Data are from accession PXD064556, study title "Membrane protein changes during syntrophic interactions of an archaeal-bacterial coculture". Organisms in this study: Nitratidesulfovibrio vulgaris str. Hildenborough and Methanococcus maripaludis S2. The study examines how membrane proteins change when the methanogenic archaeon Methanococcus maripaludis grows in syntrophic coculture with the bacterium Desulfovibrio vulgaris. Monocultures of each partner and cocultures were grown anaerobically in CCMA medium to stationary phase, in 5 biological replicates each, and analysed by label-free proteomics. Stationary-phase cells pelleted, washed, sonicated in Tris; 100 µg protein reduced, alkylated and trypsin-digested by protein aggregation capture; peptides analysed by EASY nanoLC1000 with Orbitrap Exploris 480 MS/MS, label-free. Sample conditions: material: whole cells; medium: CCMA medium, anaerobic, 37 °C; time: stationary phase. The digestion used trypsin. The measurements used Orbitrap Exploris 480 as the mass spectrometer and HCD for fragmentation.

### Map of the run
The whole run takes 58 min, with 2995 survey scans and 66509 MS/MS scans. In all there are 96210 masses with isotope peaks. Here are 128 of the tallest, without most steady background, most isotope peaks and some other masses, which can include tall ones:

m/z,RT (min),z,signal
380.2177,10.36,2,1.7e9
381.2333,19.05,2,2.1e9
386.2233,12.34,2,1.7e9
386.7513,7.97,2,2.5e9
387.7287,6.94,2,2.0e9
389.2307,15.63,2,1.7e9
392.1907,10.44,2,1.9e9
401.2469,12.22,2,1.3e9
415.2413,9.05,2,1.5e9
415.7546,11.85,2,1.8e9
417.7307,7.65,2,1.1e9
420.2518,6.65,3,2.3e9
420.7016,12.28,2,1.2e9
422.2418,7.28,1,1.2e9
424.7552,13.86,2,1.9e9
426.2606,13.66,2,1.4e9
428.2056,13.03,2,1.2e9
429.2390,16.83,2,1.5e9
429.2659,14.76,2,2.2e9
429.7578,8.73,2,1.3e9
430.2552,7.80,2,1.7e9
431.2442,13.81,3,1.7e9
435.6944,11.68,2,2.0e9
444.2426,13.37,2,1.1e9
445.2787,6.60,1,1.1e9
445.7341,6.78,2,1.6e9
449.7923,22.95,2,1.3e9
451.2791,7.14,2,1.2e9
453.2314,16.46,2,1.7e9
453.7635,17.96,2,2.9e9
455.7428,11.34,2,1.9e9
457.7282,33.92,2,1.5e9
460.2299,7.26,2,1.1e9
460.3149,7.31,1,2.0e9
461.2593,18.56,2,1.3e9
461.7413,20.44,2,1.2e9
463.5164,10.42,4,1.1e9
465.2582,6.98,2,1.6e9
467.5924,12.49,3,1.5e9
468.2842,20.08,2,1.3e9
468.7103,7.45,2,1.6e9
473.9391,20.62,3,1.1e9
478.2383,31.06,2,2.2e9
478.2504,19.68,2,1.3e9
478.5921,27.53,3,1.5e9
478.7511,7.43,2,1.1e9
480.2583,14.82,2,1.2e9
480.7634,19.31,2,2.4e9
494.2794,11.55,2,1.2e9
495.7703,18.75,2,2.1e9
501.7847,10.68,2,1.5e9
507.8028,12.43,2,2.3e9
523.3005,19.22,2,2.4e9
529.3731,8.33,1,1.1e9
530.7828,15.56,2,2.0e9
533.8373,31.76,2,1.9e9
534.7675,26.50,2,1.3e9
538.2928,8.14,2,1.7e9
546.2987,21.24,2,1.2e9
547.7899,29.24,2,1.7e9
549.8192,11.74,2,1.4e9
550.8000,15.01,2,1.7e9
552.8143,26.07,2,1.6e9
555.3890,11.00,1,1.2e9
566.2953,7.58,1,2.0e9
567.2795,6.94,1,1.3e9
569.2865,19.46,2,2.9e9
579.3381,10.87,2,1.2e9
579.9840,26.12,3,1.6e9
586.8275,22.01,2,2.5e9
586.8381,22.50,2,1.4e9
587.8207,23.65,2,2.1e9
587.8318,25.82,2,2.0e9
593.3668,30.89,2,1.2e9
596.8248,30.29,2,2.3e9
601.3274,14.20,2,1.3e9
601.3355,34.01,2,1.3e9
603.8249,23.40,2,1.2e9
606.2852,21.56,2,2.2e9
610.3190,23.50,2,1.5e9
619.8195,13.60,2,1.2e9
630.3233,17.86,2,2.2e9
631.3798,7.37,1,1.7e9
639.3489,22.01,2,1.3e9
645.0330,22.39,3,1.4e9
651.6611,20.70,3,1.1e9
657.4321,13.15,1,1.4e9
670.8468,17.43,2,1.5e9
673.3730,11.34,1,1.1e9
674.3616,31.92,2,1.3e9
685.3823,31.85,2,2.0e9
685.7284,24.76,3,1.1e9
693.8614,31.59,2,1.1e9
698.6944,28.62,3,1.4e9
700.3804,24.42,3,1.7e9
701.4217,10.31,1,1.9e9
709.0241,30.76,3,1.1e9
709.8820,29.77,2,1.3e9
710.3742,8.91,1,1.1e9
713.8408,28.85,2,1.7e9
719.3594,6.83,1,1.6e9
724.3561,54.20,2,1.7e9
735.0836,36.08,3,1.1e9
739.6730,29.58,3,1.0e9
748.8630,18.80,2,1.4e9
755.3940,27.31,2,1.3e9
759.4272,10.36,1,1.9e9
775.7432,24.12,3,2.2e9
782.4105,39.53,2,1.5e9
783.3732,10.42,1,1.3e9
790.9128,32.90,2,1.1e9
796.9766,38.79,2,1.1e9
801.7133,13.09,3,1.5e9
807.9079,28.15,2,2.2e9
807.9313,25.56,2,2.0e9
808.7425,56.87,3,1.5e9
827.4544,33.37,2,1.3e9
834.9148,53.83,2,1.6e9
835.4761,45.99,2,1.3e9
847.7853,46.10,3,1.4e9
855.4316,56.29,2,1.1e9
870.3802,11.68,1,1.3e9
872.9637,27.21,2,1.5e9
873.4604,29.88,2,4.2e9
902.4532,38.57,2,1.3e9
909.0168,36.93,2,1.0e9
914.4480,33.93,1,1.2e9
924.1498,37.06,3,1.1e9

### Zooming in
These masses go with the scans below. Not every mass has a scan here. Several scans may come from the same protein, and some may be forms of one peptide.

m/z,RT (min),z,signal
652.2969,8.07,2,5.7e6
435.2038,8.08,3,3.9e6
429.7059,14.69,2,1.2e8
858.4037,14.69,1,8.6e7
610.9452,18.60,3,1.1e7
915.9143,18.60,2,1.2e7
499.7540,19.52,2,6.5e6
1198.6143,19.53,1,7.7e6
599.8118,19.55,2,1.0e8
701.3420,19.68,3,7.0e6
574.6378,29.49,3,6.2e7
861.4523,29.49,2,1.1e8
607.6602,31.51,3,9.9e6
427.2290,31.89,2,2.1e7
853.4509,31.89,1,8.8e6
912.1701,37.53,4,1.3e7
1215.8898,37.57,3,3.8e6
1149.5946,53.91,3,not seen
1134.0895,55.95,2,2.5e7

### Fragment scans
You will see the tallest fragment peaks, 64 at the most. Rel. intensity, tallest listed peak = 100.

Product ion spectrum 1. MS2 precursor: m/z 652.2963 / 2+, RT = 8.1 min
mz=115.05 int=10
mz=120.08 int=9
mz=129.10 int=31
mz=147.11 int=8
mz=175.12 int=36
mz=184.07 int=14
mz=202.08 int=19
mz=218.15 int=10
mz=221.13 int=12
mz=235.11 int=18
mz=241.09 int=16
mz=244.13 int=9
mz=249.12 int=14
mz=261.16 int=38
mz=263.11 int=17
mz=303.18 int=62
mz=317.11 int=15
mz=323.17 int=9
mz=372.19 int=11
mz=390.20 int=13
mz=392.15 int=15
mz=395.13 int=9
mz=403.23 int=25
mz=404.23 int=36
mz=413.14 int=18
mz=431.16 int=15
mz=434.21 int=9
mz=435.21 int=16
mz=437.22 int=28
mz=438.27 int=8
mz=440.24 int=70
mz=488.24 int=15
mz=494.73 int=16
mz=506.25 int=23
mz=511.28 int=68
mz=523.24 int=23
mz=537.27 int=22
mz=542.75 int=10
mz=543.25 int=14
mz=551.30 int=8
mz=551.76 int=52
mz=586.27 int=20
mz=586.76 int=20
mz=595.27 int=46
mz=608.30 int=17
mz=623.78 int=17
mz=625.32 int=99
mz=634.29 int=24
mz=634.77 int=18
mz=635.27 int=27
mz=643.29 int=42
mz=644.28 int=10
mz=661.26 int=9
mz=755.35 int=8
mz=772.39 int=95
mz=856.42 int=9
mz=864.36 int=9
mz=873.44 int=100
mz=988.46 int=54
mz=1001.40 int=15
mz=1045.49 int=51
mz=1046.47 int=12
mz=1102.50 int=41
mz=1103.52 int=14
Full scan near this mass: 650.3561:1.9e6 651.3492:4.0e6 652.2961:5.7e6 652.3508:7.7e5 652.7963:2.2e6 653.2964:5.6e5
Match: GGSGGDTFNAHQR - 0.99
Fragment annotation: 175.12 (y1); 303.18 (y2); 440.24 (y3); 511.28 (y4); 625.32 (y5); 772.39 (y6); 873.44 (y7); 437.22 (y7^2); 988.46 (y8); 494.73 (y8^2); 1045.49 (y9); 523.24 (y9^2); 1102.50 (y10); 551.76 (y10^2); 595.27 (y11^2); 623.78 (y12^2); 115.05 (b2); 202.08 (b3); 431.16 (b6); 864.36 (b10); 1001.40 (b11); 608.30 (y5-17); 755.35 (y6-17); 856.42 (y7-17); 542.75 (y10-18^2); 543.25 (y10-17^2); 586.27 (y11-18^2); 586.76 (y11-17^2); 184.07 (b3-18); 241.09 (b4-18); 413.14 (b6-18); 661.26 (b8-18); 643.29 (p-18^2); 221.13 (internal-TF-28); 249.12 (internal-TF); 317.11 (internal-SGGD); 434.21 (internal-TFNA); 120.08 (immonium F)

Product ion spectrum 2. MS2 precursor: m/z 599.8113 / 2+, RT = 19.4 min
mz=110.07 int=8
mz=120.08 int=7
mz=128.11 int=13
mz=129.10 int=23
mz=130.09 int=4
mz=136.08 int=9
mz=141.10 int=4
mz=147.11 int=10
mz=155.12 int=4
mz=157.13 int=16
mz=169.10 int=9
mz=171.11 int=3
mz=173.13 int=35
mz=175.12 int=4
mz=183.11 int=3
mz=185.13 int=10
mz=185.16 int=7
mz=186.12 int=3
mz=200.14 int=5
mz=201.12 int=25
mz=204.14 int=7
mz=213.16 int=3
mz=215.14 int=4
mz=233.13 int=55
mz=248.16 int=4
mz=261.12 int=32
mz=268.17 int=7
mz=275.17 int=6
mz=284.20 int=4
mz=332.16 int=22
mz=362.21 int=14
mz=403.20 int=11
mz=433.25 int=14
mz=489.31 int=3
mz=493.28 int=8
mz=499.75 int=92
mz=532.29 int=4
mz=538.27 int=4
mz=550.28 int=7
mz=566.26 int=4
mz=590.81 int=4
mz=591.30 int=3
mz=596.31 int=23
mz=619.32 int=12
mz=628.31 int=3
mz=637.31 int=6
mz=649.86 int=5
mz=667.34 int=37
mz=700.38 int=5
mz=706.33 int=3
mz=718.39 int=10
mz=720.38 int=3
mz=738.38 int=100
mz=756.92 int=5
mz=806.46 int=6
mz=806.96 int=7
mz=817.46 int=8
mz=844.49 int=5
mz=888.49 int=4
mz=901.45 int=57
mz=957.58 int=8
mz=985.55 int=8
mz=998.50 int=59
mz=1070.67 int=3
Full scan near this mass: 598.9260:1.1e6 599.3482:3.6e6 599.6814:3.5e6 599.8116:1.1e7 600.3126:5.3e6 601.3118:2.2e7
Match: VTPYAAYASAGK - 0.99
Fragment annotation: 147.11 (y1); 204.14 (y2); 275.17 (y3); 362.21 (y4); 433.25 (y5); 596.31 (y6); 667.34 (y7); 738.38 (y8); 901.45 (y9); 998.50 (y10); 499.75 (y10^2); 550.28 (y11^2); 201.12 (b2); 129.10 (y1-18); 130.09 (y1-17); 186.12 (y2-18); 183.11 (b2-18); 173.13 (a2); 590.81 (p-18^2); 591.30 (p-17^2); 233.13 (internal-PY-28); 261.12 (internal-PY); 332.16 (internal-PYA); 403.20 (internal-PYAA); 566.26 (internal-PYAAY); 637.31 (internal-PYAAYA); 136.08 (immonium Y)

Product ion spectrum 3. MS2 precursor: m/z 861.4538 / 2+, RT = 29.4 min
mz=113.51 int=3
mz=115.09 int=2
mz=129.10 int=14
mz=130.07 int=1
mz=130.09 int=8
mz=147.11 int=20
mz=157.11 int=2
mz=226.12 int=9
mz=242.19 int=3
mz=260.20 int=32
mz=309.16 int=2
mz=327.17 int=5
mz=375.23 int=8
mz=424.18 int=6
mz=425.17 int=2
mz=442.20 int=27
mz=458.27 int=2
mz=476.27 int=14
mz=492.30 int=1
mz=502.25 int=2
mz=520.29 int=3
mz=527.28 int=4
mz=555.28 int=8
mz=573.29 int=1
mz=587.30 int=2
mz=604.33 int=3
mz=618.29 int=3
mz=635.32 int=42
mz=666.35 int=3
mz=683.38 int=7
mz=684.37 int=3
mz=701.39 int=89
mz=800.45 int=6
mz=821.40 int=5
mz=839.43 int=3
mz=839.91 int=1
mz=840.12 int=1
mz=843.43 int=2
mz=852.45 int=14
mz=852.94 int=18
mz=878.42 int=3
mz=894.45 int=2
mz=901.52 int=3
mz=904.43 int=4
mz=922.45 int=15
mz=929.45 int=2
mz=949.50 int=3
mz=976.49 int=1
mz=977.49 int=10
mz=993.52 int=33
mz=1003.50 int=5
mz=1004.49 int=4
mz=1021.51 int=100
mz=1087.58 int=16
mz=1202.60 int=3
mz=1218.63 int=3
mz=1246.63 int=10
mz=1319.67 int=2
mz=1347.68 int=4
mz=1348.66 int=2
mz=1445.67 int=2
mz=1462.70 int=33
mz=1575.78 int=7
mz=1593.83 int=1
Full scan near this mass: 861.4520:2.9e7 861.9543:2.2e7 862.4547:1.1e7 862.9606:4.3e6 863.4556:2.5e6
Match: RSYIDWTVPQTDLK - 0.99
Fragment annotation: 147.11 (y1); 260.20 (y2); 375.23 (y3); 476.27 (y4); 604.33 (y5); 701.39 (y6); 800.45 (y7); 1087.58 (y9); 1202.60 (y10); 520.29 (b4); 635.32 (b5); 821.40 (b6); 922.45 (b7); 1021.51 (b8); 1246.63 (b10); 1347.68 (b11); 1462.70 (b12); 1575.78 (b13); 129.10 (y1-18); 130.09 (y1-17); 242.19 (y2-18); 587.30 (y5-17); 683.38 (y6-18); 618.29 (b5-17); 904.43 (b7-18); 1003.50 (b8-18); 1004.49 (b8-17); 502.25 (b8-18^2); 1445.67 (b12-17); 492.30 (a4); 894.45 (a7); 993.52 (a8); 1218.63 (a10); 852.45 (p-18^2); 852.94 (p-17^2); 226.12 (internal-PQ); 309.16 (internal-PQT-18); 327.17 (internal-PQT); 442.20 (internal-PQTD); 555.28 (internal-PQTDL)

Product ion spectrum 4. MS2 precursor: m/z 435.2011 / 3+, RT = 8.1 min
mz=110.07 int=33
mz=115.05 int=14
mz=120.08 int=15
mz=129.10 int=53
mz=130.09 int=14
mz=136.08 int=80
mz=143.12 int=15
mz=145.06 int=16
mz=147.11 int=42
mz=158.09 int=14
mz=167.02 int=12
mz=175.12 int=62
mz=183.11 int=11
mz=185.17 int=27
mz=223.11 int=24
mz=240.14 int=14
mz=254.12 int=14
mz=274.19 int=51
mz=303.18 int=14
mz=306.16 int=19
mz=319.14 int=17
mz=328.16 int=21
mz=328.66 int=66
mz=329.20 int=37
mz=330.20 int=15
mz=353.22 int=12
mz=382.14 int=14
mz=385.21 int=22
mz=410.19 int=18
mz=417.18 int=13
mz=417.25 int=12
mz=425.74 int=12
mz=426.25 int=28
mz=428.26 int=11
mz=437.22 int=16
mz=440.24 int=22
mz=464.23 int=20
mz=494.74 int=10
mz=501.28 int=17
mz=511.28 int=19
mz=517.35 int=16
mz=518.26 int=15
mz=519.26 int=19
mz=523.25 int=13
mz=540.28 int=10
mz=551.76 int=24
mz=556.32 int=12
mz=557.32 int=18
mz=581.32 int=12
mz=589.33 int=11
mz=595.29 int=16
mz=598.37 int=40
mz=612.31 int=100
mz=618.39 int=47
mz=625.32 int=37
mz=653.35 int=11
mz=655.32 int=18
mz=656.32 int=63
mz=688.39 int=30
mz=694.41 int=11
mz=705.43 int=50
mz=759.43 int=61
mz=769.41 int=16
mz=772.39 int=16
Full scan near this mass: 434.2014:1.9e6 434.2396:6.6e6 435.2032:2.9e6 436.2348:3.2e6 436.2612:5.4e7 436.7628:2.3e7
The same neutral mass as scan 1, at another charge and at about the same time. Shared peaks include scan 1's y3, y4, y5, y6, y7^2, y8^2, y9^2 and y10^2.
Match: GGSGGDTFNAHQR - 0.99
Fragment annotation: 175.12 (y1); 303.18 (y2); 440.24 (y3); 511.28 (y4); 625.32 (y5); 772.39 (y6); 437.22 (y7^2); 494.74 (y8^2); 523.25 (y9^2); 551.76 (y10^2); 115.05 (b2); 158.09 (y1-17); 110.07 (immonium H); 120.08 (immonium F)

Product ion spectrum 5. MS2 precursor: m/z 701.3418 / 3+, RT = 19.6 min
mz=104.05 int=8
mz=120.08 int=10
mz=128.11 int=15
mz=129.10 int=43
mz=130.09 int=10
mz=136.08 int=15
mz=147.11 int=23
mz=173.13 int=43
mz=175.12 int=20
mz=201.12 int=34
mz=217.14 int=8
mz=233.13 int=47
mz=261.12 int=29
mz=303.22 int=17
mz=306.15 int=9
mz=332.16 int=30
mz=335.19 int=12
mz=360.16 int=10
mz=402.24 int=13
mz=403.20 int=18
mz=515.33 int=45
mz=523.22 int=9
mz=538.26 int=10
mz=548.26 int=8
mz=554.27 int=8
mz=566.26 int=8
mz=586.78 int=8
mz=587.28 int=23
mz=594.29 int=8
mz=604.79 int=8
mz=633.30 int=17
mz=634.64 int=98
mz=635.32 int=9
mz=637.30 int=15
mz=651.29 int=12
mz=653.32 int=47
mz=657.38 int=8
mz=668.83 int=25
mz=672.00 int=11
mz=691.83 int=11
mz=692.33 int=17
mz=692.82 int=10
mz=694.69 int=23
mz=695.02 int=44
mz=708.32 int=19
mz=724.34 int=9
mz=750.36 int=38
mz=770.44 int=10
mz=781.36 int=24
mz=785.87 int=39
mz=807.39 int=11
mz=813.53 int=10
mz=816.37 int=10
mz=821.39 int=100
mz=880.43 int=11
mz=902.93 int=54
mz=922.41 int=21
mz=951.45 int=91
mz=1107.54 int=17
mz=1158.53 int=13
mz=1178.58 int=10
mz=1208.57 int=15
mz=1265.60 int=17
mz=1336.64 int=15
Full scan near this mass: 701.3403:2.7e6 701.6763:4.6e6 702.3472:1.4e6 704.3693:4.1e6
Relative to scan 2, the neutral mass is about 903.40 Da heavier. Recurring here: that scan's b2 and y1. Moved by the same mass, divided by the ion's charge: scan 2's y2 to 1107.54 (y11 here), y3 to 1178.58 (y12 here), y4 to 1265.60 (y13 here), y5 to 1336.64 (y14 here), y10^2 to 951.45 (y19^2 here).
Match: VTPYAAYASAGKDVNGSDSTK - 0.99
Fragment annotation: 147.11 (y1); 335.19 (y3); 708.32 (y7); 807.39 (y8); 922.41 (y9); 1107.54 (y11); 554.27 (y11^2); 1178.58 (y12); 1265.60 (y13); 633.30 (y13^2); 1336.64 (y14); 668.83 (y14^2); 750.36 (y15^2); 785.87 (y16^2); 821.39 (y17^2); 902.93 (y18^2); 951.45 (y19^2); 634.64 (y19^3); 201.12 (b2); 129.10 (y1-18); 130.09 (y1-17); 173.13 (a2); 233.13 (internal-PY-28); 261.12 (internal-PY); 306.15 (internal-YAA); 332.16 (internal-PYA); 566.26 (internal-PYAAY); 637.30 (internal-PYAAYA); 136.08 (immonium Y)

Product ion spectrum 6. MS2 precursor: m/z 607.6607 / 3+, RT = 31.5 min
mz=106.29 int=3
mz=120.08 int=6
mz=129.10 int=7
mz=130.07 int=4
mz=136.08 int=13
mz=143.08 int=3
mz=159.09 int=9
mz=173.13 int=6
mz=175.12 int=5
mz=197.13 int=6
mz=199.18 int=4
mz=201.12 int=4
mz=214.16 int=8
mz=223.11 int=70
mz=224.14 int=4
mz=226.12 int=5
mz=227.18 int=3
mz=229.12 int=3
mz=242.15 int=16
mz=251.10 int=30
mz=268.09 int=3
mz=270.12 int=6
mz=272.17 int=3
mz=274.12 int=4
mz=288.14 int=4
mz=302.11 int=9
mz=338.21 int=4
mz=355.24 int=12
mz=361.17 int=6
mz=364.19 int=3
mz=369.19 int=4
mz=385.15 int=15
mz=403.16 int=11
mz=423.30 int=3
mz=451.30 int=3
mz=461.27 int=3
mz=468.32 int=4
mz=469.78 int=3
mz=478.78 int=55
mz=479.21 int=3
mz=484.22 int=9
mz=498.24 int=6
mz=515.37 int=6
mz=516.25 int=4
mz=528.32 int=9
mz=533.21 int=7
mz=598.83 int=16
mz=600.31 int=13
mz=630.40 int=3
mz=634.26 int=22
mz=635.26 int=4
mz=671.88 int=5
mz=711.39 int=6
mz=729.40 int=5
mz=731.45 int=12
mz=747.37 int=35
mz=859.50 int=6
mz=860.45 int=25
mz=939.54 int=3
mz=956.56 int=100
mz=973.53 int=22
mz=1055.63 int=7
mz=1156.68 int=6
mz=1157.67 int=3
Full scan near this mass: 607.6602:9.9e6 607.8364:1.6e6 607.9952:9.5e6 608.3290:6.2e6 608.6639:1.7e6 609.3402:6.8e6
Match: SYIDWTVPQTDLKVR - 0.99
Fragment annotation: 175.12 (y1); 515.37 (y4); 630.40 (y5); 731.45 (y6); 859.50 (y7); 956.56 (y8); 478.78 (y8^2); 1055.63 (y9); 528.32 (y9^2); 1156.68 (y10); 671.88 (y11^2); 729.40 (y12^2); 251.10 (b2); 364.19 (b3); 479.21 (b4); 939.54 (y8-17); 469.78 (y8-18^2); 223.11 (a2); 173.13 (internal-TV-28); 197.13 (internal-VP); 201.12 (internal-TV); 226.12 (internal-PQ); 229.12 (internal-ID); 270.12 (internal-WT-18); 274.12 (internal-DW-28); 288.14 (internal-WT); 302.11 (internal-DW); 385.15 (internal-DWT-18); 403.16 (internal-DWT); 516.25 (internal-IDWT); 136.08 (immonium Y); 159.09 (immonium W)

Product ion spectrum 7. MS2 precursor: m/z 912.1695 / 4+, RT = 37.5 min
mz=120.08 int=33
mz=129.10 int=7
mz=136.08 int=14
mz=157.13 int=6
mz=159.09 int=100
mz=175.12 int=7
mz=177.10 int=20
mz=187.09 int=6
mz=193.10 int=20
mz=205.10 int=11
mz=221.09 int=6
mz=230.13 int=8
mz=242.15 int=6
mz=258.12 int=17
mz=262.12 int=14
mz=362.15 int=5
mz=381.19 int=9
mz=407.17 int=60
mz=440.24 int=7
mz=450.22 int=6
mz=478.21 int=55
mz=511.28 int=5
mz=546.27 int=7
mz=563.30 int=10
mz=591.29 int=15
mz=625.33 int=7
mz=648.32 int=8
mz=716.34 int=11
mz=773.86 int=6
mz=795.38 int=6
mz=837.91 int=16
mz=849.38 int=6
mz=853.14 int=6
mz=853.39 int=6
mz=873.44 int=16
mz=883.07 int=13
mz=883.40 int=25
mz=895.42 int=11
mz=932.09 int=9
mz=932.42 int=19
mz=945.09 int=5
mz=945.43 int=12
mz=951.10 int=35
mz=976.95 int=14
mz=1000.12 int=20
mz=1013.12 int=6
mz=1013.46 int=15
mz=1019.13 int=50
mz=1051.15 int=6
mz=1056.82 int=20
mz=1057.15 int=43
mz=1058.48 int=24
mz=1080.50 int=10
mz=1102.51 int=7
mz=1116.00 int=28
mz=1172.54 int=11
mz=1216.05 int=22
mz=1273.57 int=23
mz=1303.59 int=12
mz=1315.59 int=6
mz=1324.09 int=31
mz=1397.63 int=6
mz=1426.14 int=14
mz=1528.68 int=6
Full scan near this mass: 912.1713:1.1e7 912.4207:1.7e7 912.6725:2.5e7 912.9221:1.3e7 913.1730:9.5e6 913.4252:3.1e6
Against scan 4, this peptide measures about 2342.07 Da heavier. Recurring here: scan 4's y1, y3 and y4.
Match: GYWALGFGFTDSLDYYDKDKGGSGGDTFNAHQR - 0.99
Fragment annotation: 175.12 (y1); 440.24 (y3); 511.28 (y4); 873.44 (y7); 1102.51 (y10); 1303.59 (y13); 716.34 (y14^2); 773.86 (y15^2); 837.91 (y16^2); 895.42 (y17^2); 976.95 (y18^2); 1058.48 (y19^2); 1116.00 (y20^2); 1172.54 (y21^2); 1216.05 (y22^2); 1273.57 (y23^2); 849.38 (y23^3); 1324.09 (y24^2); 883.07 (y24^3); 1397.63 (y25^2); 932.09 (y25^3); 1426.14 (y26^2); 951.10 (y26^3); 1000.12 (y27^3); 1019.13 (y28^3); 1056.82 (y29^3); 1080.50 (y30^3); 221.09 (b2); 407.17 (b3); 478.21 (b4); 591.29 (b5); 648.32 (b6); 795.38 (b7); 1315.59 (y24-17^2); 193.10 (a2); 450.22 (a4); 563.30 (a5); 177.10 (internal-GF-28); 205.10 (internal-GF); 230.13 (internal-WA-28); 242.15 (internal-ALG); 258.12 (internal-WA); 262.12 (internal-FN); 120.08 (immonium F); 136.08 (immonium Y); 159.09 (immonium W); 883.40 (y24^3+i); 932.42 (y25^3+i); 1057.15 (y29^3+i)

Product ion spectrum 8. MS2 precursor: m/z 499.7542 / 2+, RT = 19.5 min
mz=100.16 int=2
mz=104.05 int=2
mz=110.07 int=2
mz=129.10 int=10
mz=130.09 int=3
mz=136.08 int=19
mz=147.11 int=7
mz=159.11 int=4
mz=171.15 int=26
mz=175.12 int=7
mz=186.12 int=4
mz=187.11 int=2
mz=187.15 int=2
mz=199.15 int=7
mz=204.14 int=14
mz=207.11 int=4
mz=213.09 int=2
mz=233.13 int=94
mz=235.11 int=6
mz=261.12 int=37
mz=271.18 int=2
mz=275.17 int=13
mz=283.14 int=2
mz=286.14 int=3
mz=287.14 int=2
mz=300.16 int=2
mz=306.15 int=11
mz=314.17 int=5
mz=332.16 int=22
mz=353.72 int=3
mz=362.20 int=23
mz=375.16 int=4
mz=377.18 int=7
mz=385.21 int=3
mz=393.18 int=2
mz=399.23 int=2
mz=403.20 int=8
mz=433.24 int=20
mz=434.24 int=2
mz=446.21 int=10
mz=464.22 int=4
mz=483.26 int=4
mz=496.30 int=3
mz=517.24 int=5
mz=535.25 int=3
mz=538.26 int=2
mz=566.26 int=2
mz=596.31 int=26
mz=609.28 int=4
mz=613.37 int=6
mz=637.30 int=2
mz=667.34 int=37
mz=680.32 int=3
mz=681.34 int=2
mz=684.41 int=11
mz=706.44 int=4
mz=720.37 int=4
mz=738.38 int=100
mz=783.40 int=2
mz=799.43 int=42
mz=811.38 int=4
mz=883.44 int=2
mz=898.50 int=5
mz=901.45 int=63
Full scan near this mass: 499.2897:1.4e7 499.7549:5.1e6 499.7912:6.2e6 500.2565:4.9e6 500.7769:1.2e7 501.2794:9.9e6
Relative to scan 2, this peptide measures about 200.11 Da lighter. Shared peaks include scan 2's y2, y3, y4, y5, y6, y7, y8 and y9.
Match: PYAAYASAGK - 0.99
Fragment annotation: 147.11 (y1); 204.14 (y2); 275.17 (y3); 362.20 (y4); 433.24 (y5); 596.31 (y6); 667.34 (y7); 738.38 (y8); 901.45 (y9); 261.12 (b2); 332.16 (b3); 403.20 (b4); 566.26 (b5); 637.30 (b6); 129.10 (y1-18); 130.09 (y1-17); 186.12 (y2-18); 187.11 (y2-17); 720.37 (y8-18); 883.44 (y9-18); 233.13 (a2); 207.11 (internal-YA-28); 235.11 (internal-YA); 287.14 (internal-ASAG); 306.15 (internal-YAA); 377.18 (internal-AAYA); 393.18 (internal-AYAS); 136.08 (immonium Y)

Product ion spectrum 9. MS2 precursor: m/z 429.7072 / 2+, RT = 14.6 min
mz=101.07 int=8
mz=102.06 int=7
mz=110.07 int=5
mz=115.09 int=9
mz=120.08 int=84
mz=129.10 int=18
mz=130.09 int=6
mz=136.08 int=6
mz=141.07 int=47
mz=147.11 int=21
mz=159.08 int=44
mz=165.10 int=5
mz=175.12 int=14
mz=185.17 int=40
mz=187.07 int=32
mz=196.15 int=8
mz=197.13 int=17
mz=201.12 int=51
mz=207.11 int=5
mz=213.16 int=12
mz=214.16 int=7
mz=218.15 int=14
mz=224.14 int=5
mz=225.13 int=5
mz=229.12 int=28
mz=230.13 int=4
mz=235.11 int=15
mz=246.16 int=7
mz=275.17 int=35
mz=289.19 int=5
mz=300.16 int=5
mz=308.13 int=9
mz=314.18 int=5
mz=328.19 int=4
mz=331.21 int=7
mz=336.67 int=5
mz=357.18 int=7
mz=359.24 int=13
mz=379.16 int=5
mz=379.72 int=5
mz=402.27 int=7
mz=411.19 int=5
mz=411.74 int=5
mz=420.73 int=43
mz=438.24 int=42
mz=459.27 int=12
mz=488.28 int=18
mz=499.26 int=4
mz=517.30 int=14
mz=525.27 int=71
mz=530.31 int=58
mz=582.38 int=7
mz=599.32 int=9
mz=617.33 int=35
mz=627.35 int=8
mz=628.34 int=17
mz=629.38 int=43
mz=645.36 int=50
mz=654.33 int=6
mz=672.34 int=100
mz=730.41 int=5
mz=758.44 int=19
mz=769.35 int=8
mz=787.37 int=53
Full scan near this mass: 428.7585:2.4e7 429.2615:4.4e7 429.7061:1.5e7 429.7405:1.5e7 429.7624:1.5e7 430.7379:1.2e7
Match: ADFSYGAK - 0.99
Fragment annotation: 147.11 (y1); 218.15 (y2); 275.17 (y3); 438.24 (y4); 525.27 (y5); 672.34 (y6); 336.67 (y6^2); 787.37 (y7); 187.07 (b2); 129.10 (y1-18); 130.09 (y1-17); 201.12 (y2-17); 654.33 (y6-18); 769.35 (y7-18); 159.08 (a2); 207.11 (internal-FS-28); 235.11 (internal-FS); 308.13 (internal-SYG); 379.16 (internal-SYGA); 120.08 (immonium F); 136.08 (immonium Y)
Probably mixed in: VLQDLAAK/2 at m/z 429.26, with 213.16 (b2); 289.19 (y3); 402.27 (y4); 517.30 (y5); 645.36 (y6); 758.44 (y7)

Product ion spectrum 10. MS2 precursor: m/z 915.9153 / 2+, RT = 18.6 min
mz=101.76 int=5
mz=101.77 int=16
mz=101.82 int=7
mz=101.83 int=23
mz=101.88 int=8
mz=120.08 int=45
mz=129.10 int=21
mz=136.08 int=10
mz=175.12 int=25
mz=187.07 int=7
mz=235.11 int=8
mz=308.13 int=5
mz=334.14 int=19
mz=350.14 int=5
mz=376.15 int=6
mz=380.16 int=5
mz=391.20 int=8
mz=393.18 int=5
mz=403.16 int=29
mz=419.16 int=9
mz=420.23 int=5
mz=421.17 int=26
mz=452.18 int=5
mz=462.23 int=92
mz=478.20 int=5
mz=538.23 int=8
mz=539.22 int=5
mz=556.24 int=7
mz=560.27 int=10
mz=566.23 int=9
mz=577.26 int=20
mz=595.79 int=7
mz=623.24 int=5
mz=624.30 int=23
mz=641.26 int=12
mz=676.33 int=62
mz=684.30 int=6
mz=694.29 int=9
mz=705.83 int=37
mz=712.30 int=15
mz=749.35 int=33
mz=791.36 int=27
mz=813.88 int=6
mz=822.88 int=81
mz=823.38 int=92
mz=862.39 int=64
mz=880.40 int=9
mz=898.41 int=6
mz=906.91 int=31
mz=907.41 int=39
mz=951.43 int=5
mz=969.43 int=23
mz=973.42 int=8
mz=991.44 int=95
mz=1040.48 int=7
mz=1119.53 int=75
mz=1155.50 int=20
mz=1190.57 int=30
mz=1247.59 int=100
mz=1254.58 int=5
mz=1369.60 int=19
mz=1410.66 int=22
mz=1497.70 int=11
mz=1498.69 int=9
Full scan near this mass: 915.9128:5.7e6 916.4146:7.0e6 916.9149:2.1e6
Compared with scan 9, the neutral mass is about 972.42 Da heavier. The peaks in common include scan 9's b2. Moved by the same mass, divided by the ion's charge: scan 9's y1 to 1119.53 (y10 here), y2 to 1190.57 (y11 here), y3 to 1247.59 (y12 here), y4 to 1410.66 (y13 here), y6^2 to 822.88 (y15^2 here).
Match: ADFSYGAKEADVDASER - 0.99
Fragment annotation: 175.12 (y1); 391.20 (y3); 462.23 (y4); 577.26 (y5); 676.33 (y6); 791.36 (y7); 862.39 (y8); 991.44 (y9); 1119.53 (y10); 560.27 (y10^2); 1190.57 (y11); 595.79 (y11^2); 1247.59 (y12); 624.30 (y12^2); 1410.66 (y13); 705.83 (y13^2); 749.35 (y14^2); 822.88 (y15^2); 880.40 (y16^2); 187.07 (b2); 334.14 (b3); 421.17 (b4); 641.26 (b6); 712.30 (b7); 969.43 (b9); 1040.48 (b10); 1155.50 (b11); 1254.58 (b12); 1369.60 (b13); 973.42 (y9-18); 813.88 (y15-18^2); 403.16 (b4-18); 566.23 (b5-18); 623.24 (b6-18); 694.29 (b7-18); 951.43 (b9-18); 393.18 (a4); 684.30 (a7); 906.91 (p-18^2); 235.11 (internal-FS); 308.13 (internal-SYG); 350.14 (internal-DFS); 420.23 (internal-YGAK); 120.08 (immonium F); 136.08 (immonium Y); 823.38 (y15^2+i); 907.41 (p-18^2+i)

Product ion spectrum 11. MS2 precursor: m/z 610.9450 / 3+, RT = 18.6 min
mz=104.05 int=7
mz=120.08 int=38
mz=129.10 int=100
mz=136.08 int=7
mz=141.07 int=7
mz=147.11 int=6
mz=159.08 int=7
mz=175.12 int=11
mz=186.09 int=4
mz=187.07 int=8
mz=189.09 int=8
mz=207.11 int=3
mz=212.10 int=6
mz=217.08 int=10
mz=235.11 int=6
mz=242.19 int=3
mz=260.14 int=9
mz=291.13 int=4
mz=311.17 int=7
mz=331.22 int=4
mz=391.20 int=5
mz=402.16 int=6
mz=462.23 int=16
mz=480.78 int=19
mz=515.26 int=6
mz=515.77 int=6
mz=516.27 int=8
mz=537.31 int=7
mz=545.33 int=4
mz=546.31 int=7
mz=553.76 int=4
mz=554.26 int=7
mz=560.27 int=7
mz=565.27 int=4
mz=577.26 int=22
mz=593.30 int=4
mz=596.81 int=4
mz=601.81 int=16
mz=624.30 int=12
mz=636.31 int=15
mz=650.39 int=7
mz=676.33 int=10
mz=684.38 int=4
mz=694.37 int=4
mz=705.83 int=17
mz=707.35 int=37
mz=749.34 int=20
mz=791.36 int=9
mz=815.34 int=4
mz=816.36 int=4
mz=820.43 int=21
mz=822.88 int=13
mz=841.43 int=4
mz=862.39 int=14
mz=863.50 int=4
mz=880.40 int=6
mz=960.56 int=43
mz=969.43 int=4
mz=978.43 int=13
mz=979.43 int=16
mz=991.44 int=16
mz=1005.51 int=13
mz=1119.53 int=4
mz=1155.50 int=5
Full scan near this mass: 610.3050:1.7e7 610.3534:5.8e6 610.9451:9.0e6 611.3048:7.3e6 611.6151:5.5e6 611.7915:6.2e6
Same neutral mass as scan 10, in a different charge state and at about the same time. Recurring here: that scan's y8, y9, y10, y10^2, y12^2, y13^2, y15^2 and y16^2.
Match: ADFSYGAKEADVDASER - 0.99
Fragment annotation: 175.12 (y1); 391.20 (y3); 462.23 (y4); 577.26 (y5); 676.33 (y6); 791.36 (y7); 862.39 (y8); 991.44 (y9); 1119.53 (y10); 560.27 (y10^2); 624.30 (y12^2); 705.83 (y13^2); 822.88 (y15^2); 880.40 (y16^2); 187.07 (b2); 969.43 (b9); 1155.50 (b11); 159.08 (a2); 120.08 (immonium F); 136.08 (immonium Y)

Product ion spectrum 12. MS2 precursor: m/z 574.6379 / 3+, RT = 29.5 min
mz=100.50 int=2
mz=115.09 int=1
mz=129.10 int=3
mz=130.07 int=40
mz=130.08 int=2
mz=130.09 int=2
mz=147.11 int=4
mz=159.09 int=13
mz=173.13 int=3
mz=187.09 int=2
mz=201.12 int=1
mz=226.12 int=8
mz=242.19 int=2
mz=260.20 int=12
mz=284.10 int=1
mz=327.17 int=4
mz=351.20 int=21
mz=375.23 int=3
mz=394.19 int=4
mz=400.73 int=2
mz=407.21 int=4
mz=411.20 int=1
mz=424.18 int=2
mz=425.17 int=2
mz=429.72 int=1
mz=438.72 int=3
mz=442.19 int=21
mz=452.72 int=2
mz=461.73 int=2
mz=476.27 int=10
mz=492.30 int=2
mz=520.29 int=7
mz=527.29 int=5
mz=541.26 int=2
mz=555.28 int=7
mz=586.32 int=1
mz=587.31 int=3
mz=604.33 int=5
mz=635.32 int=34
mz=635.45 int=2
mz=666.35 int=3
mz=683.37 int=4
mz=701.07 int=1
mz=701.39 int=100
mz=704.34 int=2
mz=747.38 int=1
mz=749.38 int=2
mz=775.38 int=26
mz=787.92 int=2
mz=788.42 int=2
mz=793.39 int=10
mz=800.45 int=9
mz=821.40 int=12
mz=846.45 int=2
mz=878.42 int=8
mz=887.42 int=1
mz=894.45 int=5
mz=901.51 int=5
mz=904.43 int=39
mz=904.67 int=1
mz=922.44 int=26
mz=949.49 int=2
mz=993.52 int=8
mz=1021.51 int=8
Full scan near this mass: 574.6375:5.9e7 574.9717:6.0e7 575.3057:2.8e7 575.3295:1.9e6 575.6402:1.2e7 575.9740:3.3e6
Same neutral mass as scan 3, at another charge and at about the same time. The peaks in common include scan 3's b8, y1, y2, y3, y4, y5, y6 and y7.
Match: RSYIDWTVPQTDLK - 0.99
Fragment annotation: 147.11 (y1); 260.20 (y2); 375.23 (y3); 476.27 (y4); 604.33 (y5); 701.39 (y6); 351.20 (y6^2); 800.45 (y7); 400.73 (y7^2); 407.21 (b3); 520.29 (b4); 635.32 (b5); 821.40 (b6); 411.20 (b6^2); 922.44 (b7); 461.73 (b7^2); 1021.51 (b8); 129.10 (y1-18); 130.09 (y1-17); 242.19 (y2-18); 586.32 (y5-18); 587.31 (y5-17); 683.37 (y6-18); 904.43 (b7-18); 452.72 (b7-18^2); 492.30 (a4); 894.45 (a7); 993.52 (a8); 173.13 (internal-TV-28); 201.12 (internal-TV); 226.12 (internal-PQ); 327.17 (internal-PQT); 442.19 (internal-PQTD); 555.28 (internal-PQTDL); 159.09 (immonium W)

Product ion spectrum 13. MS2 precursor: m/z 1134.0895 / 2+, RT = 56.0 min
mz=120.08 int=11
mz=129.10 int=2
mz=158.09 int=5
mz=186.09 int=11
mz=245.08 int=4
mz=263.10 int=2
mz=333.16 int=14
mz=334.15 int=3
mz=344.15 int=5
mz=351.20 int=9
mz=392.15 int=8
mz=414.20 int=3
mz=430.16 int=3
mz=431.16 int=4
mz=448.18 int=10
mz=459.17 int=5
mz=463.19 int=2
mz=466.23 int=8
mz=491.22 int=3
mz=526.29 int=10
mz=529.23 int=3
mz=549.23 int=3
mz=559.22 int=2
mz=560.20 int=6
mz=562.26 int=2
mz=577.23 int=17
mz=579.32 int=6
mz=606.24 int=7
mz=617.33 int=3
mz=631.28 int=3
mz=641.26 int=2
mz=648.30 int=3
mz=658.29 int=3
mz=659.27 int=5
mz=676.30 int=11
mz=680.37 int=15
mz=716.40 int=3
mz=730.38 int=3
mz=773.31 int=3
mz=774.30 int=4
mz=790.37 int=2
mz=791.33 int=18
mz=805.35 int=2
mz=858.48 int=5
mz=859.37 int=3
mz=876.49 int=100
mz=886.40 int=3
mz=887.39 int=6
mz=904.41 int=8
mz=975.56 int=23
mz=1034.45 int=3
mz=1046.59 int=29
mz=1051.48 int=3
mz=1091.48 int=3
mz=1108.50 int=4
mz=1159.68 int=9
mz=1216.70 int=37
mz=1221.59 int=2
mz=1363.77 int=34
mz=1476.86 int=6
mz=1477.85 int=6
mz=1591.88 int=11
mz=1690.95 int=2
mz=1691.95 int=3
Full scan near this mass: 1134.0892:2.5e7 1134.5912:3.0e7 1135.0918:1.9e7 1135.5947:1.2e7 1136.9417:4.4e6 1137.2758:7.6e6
Match: NAFDEVDIFGLAVPVTLDGFK - 0.99
Fragment annotation: 351.20 (y3); 466.23 (y4); 579.32 (y5); 680.37 (y6); 876.49 (y8); 975.56 (y9); 1046.59 (y10); 1159.68 (y11); 1216.70 (y12); 1363.77 (y13); 1476.86 (y14); 1591.88 (y15); 1690.95 (y16); 186.09 (b2); 333.16 (b3); 448.18 (b4); 577.23 (b5); 676.30 (b6); 791.33 (b7); 904.41 (b8); 1051.48 (b9); 1108.50 (b10); 1221.59 (b11); 129.10 (y1-18); 858.48 (y8-18); 431.16 (b4-17); 559.22 (b5-18); 560.20 (b5-17); 658.29 (b6-18); 659.27 (b6-17); 773.31 (b7-18); 774.30 (b7-17); 886.40 (b8-18); 887.39 (b8-17); 1034.45 (b9-17); 1091.48 (b10-17); 158.09 (a2); 549.23 (a5); 648.30 (a6); 245.08 (internal-DE); 263.10 (internal-FD); 344.15 (internal-DEV); 392.15 (internal-FDE); 459.17 (internal-DEVD); 491.22 (internal-FDEV); 526.29 (internal-PVTLD); 120.08 (immonium F); 1477.85 (y14+i); 1691.95 (y16+i)

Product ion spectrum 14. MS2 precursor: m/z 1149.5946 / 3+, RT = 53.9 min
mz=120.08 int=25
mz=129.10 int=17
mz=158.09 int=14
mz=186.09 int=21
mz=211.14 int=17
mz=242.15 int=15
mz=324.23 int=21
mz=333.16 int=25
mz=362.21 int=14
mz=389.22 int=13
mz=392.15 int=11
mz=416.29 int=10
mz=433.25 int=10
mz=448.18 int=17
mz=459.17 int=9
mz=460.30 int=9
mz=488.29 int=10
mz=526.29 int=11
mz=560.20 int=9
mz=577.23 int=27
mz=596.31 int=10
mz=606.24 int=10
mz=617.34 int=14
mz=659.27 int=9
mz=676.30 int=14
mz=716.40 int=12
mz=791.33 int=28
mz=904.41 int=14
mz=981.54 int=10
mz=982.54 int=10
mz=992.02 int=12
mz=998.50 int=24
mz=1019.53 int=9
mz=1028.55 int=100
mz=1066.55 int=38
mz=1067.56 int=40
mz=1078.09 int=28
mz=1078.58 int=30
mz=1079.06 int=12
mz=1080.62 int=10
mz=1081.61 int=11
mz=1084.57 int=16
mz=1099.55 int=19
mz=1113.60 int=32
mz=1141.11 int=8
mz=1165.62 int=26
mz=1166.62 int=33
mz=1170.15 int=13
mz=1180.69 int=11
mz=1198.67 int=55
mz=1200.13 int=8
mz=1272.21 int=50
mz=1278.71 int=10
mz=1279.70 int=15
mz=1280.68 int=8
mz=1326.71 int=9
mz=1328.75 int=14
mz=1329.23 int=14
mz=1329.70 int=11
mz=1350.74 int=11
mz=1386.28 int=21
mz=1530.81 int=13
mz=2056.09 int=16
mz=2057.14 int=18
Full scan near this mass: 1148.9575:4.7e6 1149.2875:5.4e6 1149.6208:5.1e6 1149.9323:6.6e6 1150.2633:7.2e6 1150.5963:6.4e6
Against scan 13, this peptide measures about 1179.60 Da heavier. Recurring here: that scan's b2, b3, b4, b5, b6, b7 and b8. Shifted by that mass: that scan's y3 to 1530.81 (y15 here), y8 to 2056.09 (y20 here).
Match: NAFDEVDIFGLAVPVTLDGFKVTPYAAYASAGK - 0.99
Fragment annotation: 362.21 (y4); 433.25 (y5); 596.31 (y6); 998.50 (y10); 1099.55 (y11); 1326.71 (y13); 1530.81 (y15); 2056.09 (y20); 1028.55 (y20^2); 1078.09 (y21^2); 1113.60 (y22^2); 1170.15 (y23^2); 1198.67 (y24^2); 1272.21 (y25^2); 1328.75 (y26^2); 186.09 (b2); 333.16 (b3); 448.18 (b4); 577.23 (b5); 676.30 (b6); 791.33 (b7); 904.41 (b8); 129.10 (y1-18); 1019.53 (y20-18^2); 560.20 (b5-17); 659.27 (b6-17); 1165.62 (b22-18^2); 158.09 (a2); 242.15 (internal-GLA); 389.22 (internal-FGLA); 392.15 (internal-FDE); 526.29 (internal-PVTLD); 120.08 (immonium F)
Probably mixed in: IPLLGQEMVVVKLDTDDDLAIVGTEAYEGVIK/3 at m/z 1148.62, with 211.14 (b2); 324.23 (b3); 416.29 (y4); 1066.55 (y10); 1080.62 (b10); 1278.71 (y12)

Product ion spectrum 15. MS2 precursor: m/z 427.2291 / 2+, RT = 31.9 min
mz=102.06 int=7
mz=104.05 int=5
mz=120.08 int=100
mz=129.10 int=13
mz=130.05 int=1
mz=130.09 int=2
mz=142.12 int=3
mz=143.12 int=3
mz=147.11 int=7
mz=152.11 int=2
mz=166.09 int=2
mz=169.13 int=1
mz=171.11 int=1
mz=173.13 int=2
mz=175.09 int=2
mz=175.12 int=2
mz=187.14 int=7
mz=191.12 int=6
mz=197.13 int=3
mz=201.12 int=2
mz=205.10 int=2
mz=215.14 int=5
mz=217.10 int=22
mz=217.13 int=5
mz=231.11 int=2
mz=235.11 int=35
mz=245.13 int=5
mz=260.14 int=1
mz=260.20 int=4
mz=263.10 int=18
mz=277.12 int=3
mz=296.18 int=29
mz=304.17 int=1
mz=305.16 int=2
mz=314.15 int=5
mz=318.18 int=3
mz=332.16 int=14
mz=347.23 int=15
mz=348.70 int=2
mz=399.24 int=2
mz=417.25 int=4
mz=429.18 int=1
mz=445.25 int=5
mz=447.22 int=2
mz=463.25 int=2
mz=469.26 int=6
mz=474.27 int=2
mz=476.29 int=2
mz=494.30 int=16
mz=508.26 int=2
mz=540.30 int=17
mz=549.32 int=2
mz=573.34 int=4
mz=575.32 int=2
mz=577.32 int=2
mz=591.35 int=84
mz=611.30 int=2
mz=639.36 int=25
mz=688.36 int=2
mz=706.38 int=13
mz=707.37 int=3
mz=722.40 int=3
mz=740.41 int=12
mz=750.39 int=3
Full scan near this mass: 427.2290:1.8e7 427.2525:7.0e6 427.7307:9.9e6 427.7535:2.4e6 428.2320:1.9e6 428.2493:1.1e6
Match: FDPFSLK - 0.99
Fragment annotation: 147.11 (y1); 260.20 (y2); 347.23 (y3); 494.30 (y4); 591.35 (y5); 296.18 (y5^2); 706.38 (y6); 263.10 (b2); 129.10 (y1-18); 130.09 (y1-17); 476.29 (y4-18); 573.34 (y5-18); 235.11 (a2); 332.16 (a3); 173.13 (internal-SL-28); 201.12 (internal-SL); 217.13 (internal-PF-28); 245.13 (internal-PF); 445.25 (internal-PFSL); 120.08 (immonium F)
Probably mixed in: LTVAFFR/2 at m/z 427.25, with 175.12 (y1); 215.14 (b2); 469.26 (y3); 540.30 (y4); 639.36 (y5); 740.41 (y6)

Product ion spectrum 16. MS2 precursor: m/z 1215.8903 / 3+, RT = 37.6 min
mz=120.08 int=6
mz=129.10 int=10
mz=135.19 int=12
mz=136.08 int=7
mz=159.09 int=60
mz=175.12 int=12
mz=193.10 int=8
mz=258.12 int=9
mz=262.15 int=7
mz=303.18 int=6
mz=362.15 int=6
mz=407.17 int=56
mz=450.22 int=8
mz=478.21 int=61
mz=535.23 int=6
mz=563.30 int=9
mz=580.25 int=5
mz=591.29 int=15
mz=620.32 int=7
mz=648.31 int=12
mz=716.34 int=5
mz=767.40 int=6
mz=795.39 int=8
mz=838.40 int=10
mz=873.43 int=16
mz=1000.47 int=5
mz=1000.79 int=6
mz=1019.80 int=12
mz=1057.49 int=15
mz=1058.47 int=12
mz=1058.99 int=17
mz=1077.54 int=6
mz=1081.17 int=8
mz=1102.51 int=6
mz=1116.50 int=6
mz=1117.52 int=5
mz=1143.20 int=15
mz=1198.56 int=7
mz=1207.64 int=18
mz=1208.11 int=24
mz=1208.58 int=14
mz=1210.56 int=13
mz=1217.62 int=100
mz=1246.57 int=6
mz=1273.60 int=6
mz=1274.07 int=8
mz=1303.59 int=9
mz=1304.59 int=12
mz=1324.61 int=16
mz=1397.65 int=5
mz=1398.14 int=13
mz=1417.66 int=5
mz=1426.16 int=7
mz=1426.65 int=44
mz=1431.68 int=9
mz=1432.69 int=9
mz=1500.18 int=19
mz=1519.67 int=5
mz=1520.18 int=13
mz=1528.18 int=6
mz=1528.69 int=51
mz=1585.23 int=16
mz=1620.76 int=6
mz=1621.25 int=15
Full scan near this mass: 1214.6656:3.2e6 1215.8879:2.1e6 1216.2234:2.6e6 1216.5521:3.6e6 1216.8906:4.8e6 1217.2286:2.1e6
Same neutral mass as scan 7, in a different charge state and at about the same time. Recurring here: scan 7's b6, b7, y1, y7, y10, y13, y14^2 and y19^2.
Match: GYWALGFGFTDSLDYYDKDKGGSGGDTFNAHQR - 0.90
Fragment annotation: 175.12 (y1); 303.18 (y2); 873.43 (y7); 1102.51 (y10); 1246.57 (y12); 1303.59 (y13); 1431.68 (y14); 716.34 (y14^2); 1058.47 (y19^2); 1528.18 (y28^2); 407.17 (b3); 478.21 (b4); 591.29 (b5); 648.31 (b6); 795.39 (b7); 1528.69 (y15-18); 1519.67 (y28-17^2); 1397.65 (b13-18); 193.10 (a2); 450.22 (a4); 563.30 (a5); 620.32 (a6); 767.40 (a7); 258.12 (internal-WA); 120.08 (immonium F); 136.08 (immonium Y); 159.09 (immonium W); 1304.59 (y13+i); 1432.69 (y14+i); 1520.18 (y28-17^2+i)

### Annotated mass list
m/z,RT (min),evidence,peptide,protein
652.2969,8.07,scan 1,GGSGGDTFNAHQR,Outer membrane porin (Q72DY2)
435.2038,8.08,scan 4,GGSGGDTFNAHQR,Outer membrane porin (Q72DY2)
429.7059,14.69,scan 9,ADFSYGAK,Outer membrane porin (Q72DY2)
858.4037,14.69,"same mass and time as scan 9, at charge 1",ADFSYGAK,Outer membrane porin (Q72DY2)
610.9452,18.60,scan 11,ADFSYGAKEADVDASER,Outer membrane porin (Q72DY2)
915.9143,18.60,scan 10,ADFSYGAKEADVDASER,Outer membrane porin (Q72DY2)
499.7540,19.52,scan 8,PYAAYASAGK,Outer membrane porin (Q72DY2)
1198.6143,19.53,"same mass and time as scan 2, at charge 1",VTPYAAYASAGK,Outer membrane porin (Q72DY2)
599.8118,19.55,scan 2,VTPYAAYASAGK,Outer membrane porin (Q72DY2)
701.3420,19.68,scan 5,VTPYAAYASAGKDVNGSDSTK,Outer membrane porin (Q72DY2)
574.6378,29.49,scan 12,RSYIDWTVPQTDLK,Outer membrane porin (Q72DY2)
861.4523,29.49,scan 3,RSYIDWTVPQTDLK,Outer membrane porin (Q72DY2)
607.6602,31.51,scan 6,SYIDWTVPQTDLKVR,Outer membrane porin (Q72DY2)
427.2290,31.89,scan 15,FDPFSLK,Outer membrane porin (Q72DY2)
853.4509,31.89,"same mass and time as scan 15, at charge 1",FDPFSLK,Outer membrane porin (Q72DY2)
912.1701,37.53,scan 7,GYWALGFGFTDSLDYYDKDKGGSGGDTFNAHQR,Outer membrane porin (Q72DY2)
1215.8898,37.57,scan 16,GYWALGFGFTDSLDYYDKDKGGSGGDTFNAHQR,Outer membrane porin (Q72DY2)
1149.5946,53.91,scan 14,NAFDEVDIFGLAVPVTLDGFKVTPYAAYASAGK,Outer membrane porin (Q72DY2)
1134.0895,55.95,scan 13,NAFDEVDIFGLAVPVTLDGFK,Outer membrane porin (Q72DY2)

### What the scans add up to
- Scans 1, 2, 3, 4, 5, 6, 7, 8, 9, 10, 11, 12, 13, 14, 15 and 16: 12 peptides of Outer membrane porin (DVU_0797, Q72DY2, Nitratidesulfovibrio vulgaris). These scans cover residues 30-62, 106-121, 181-222 and 268-291 of its 476 residues.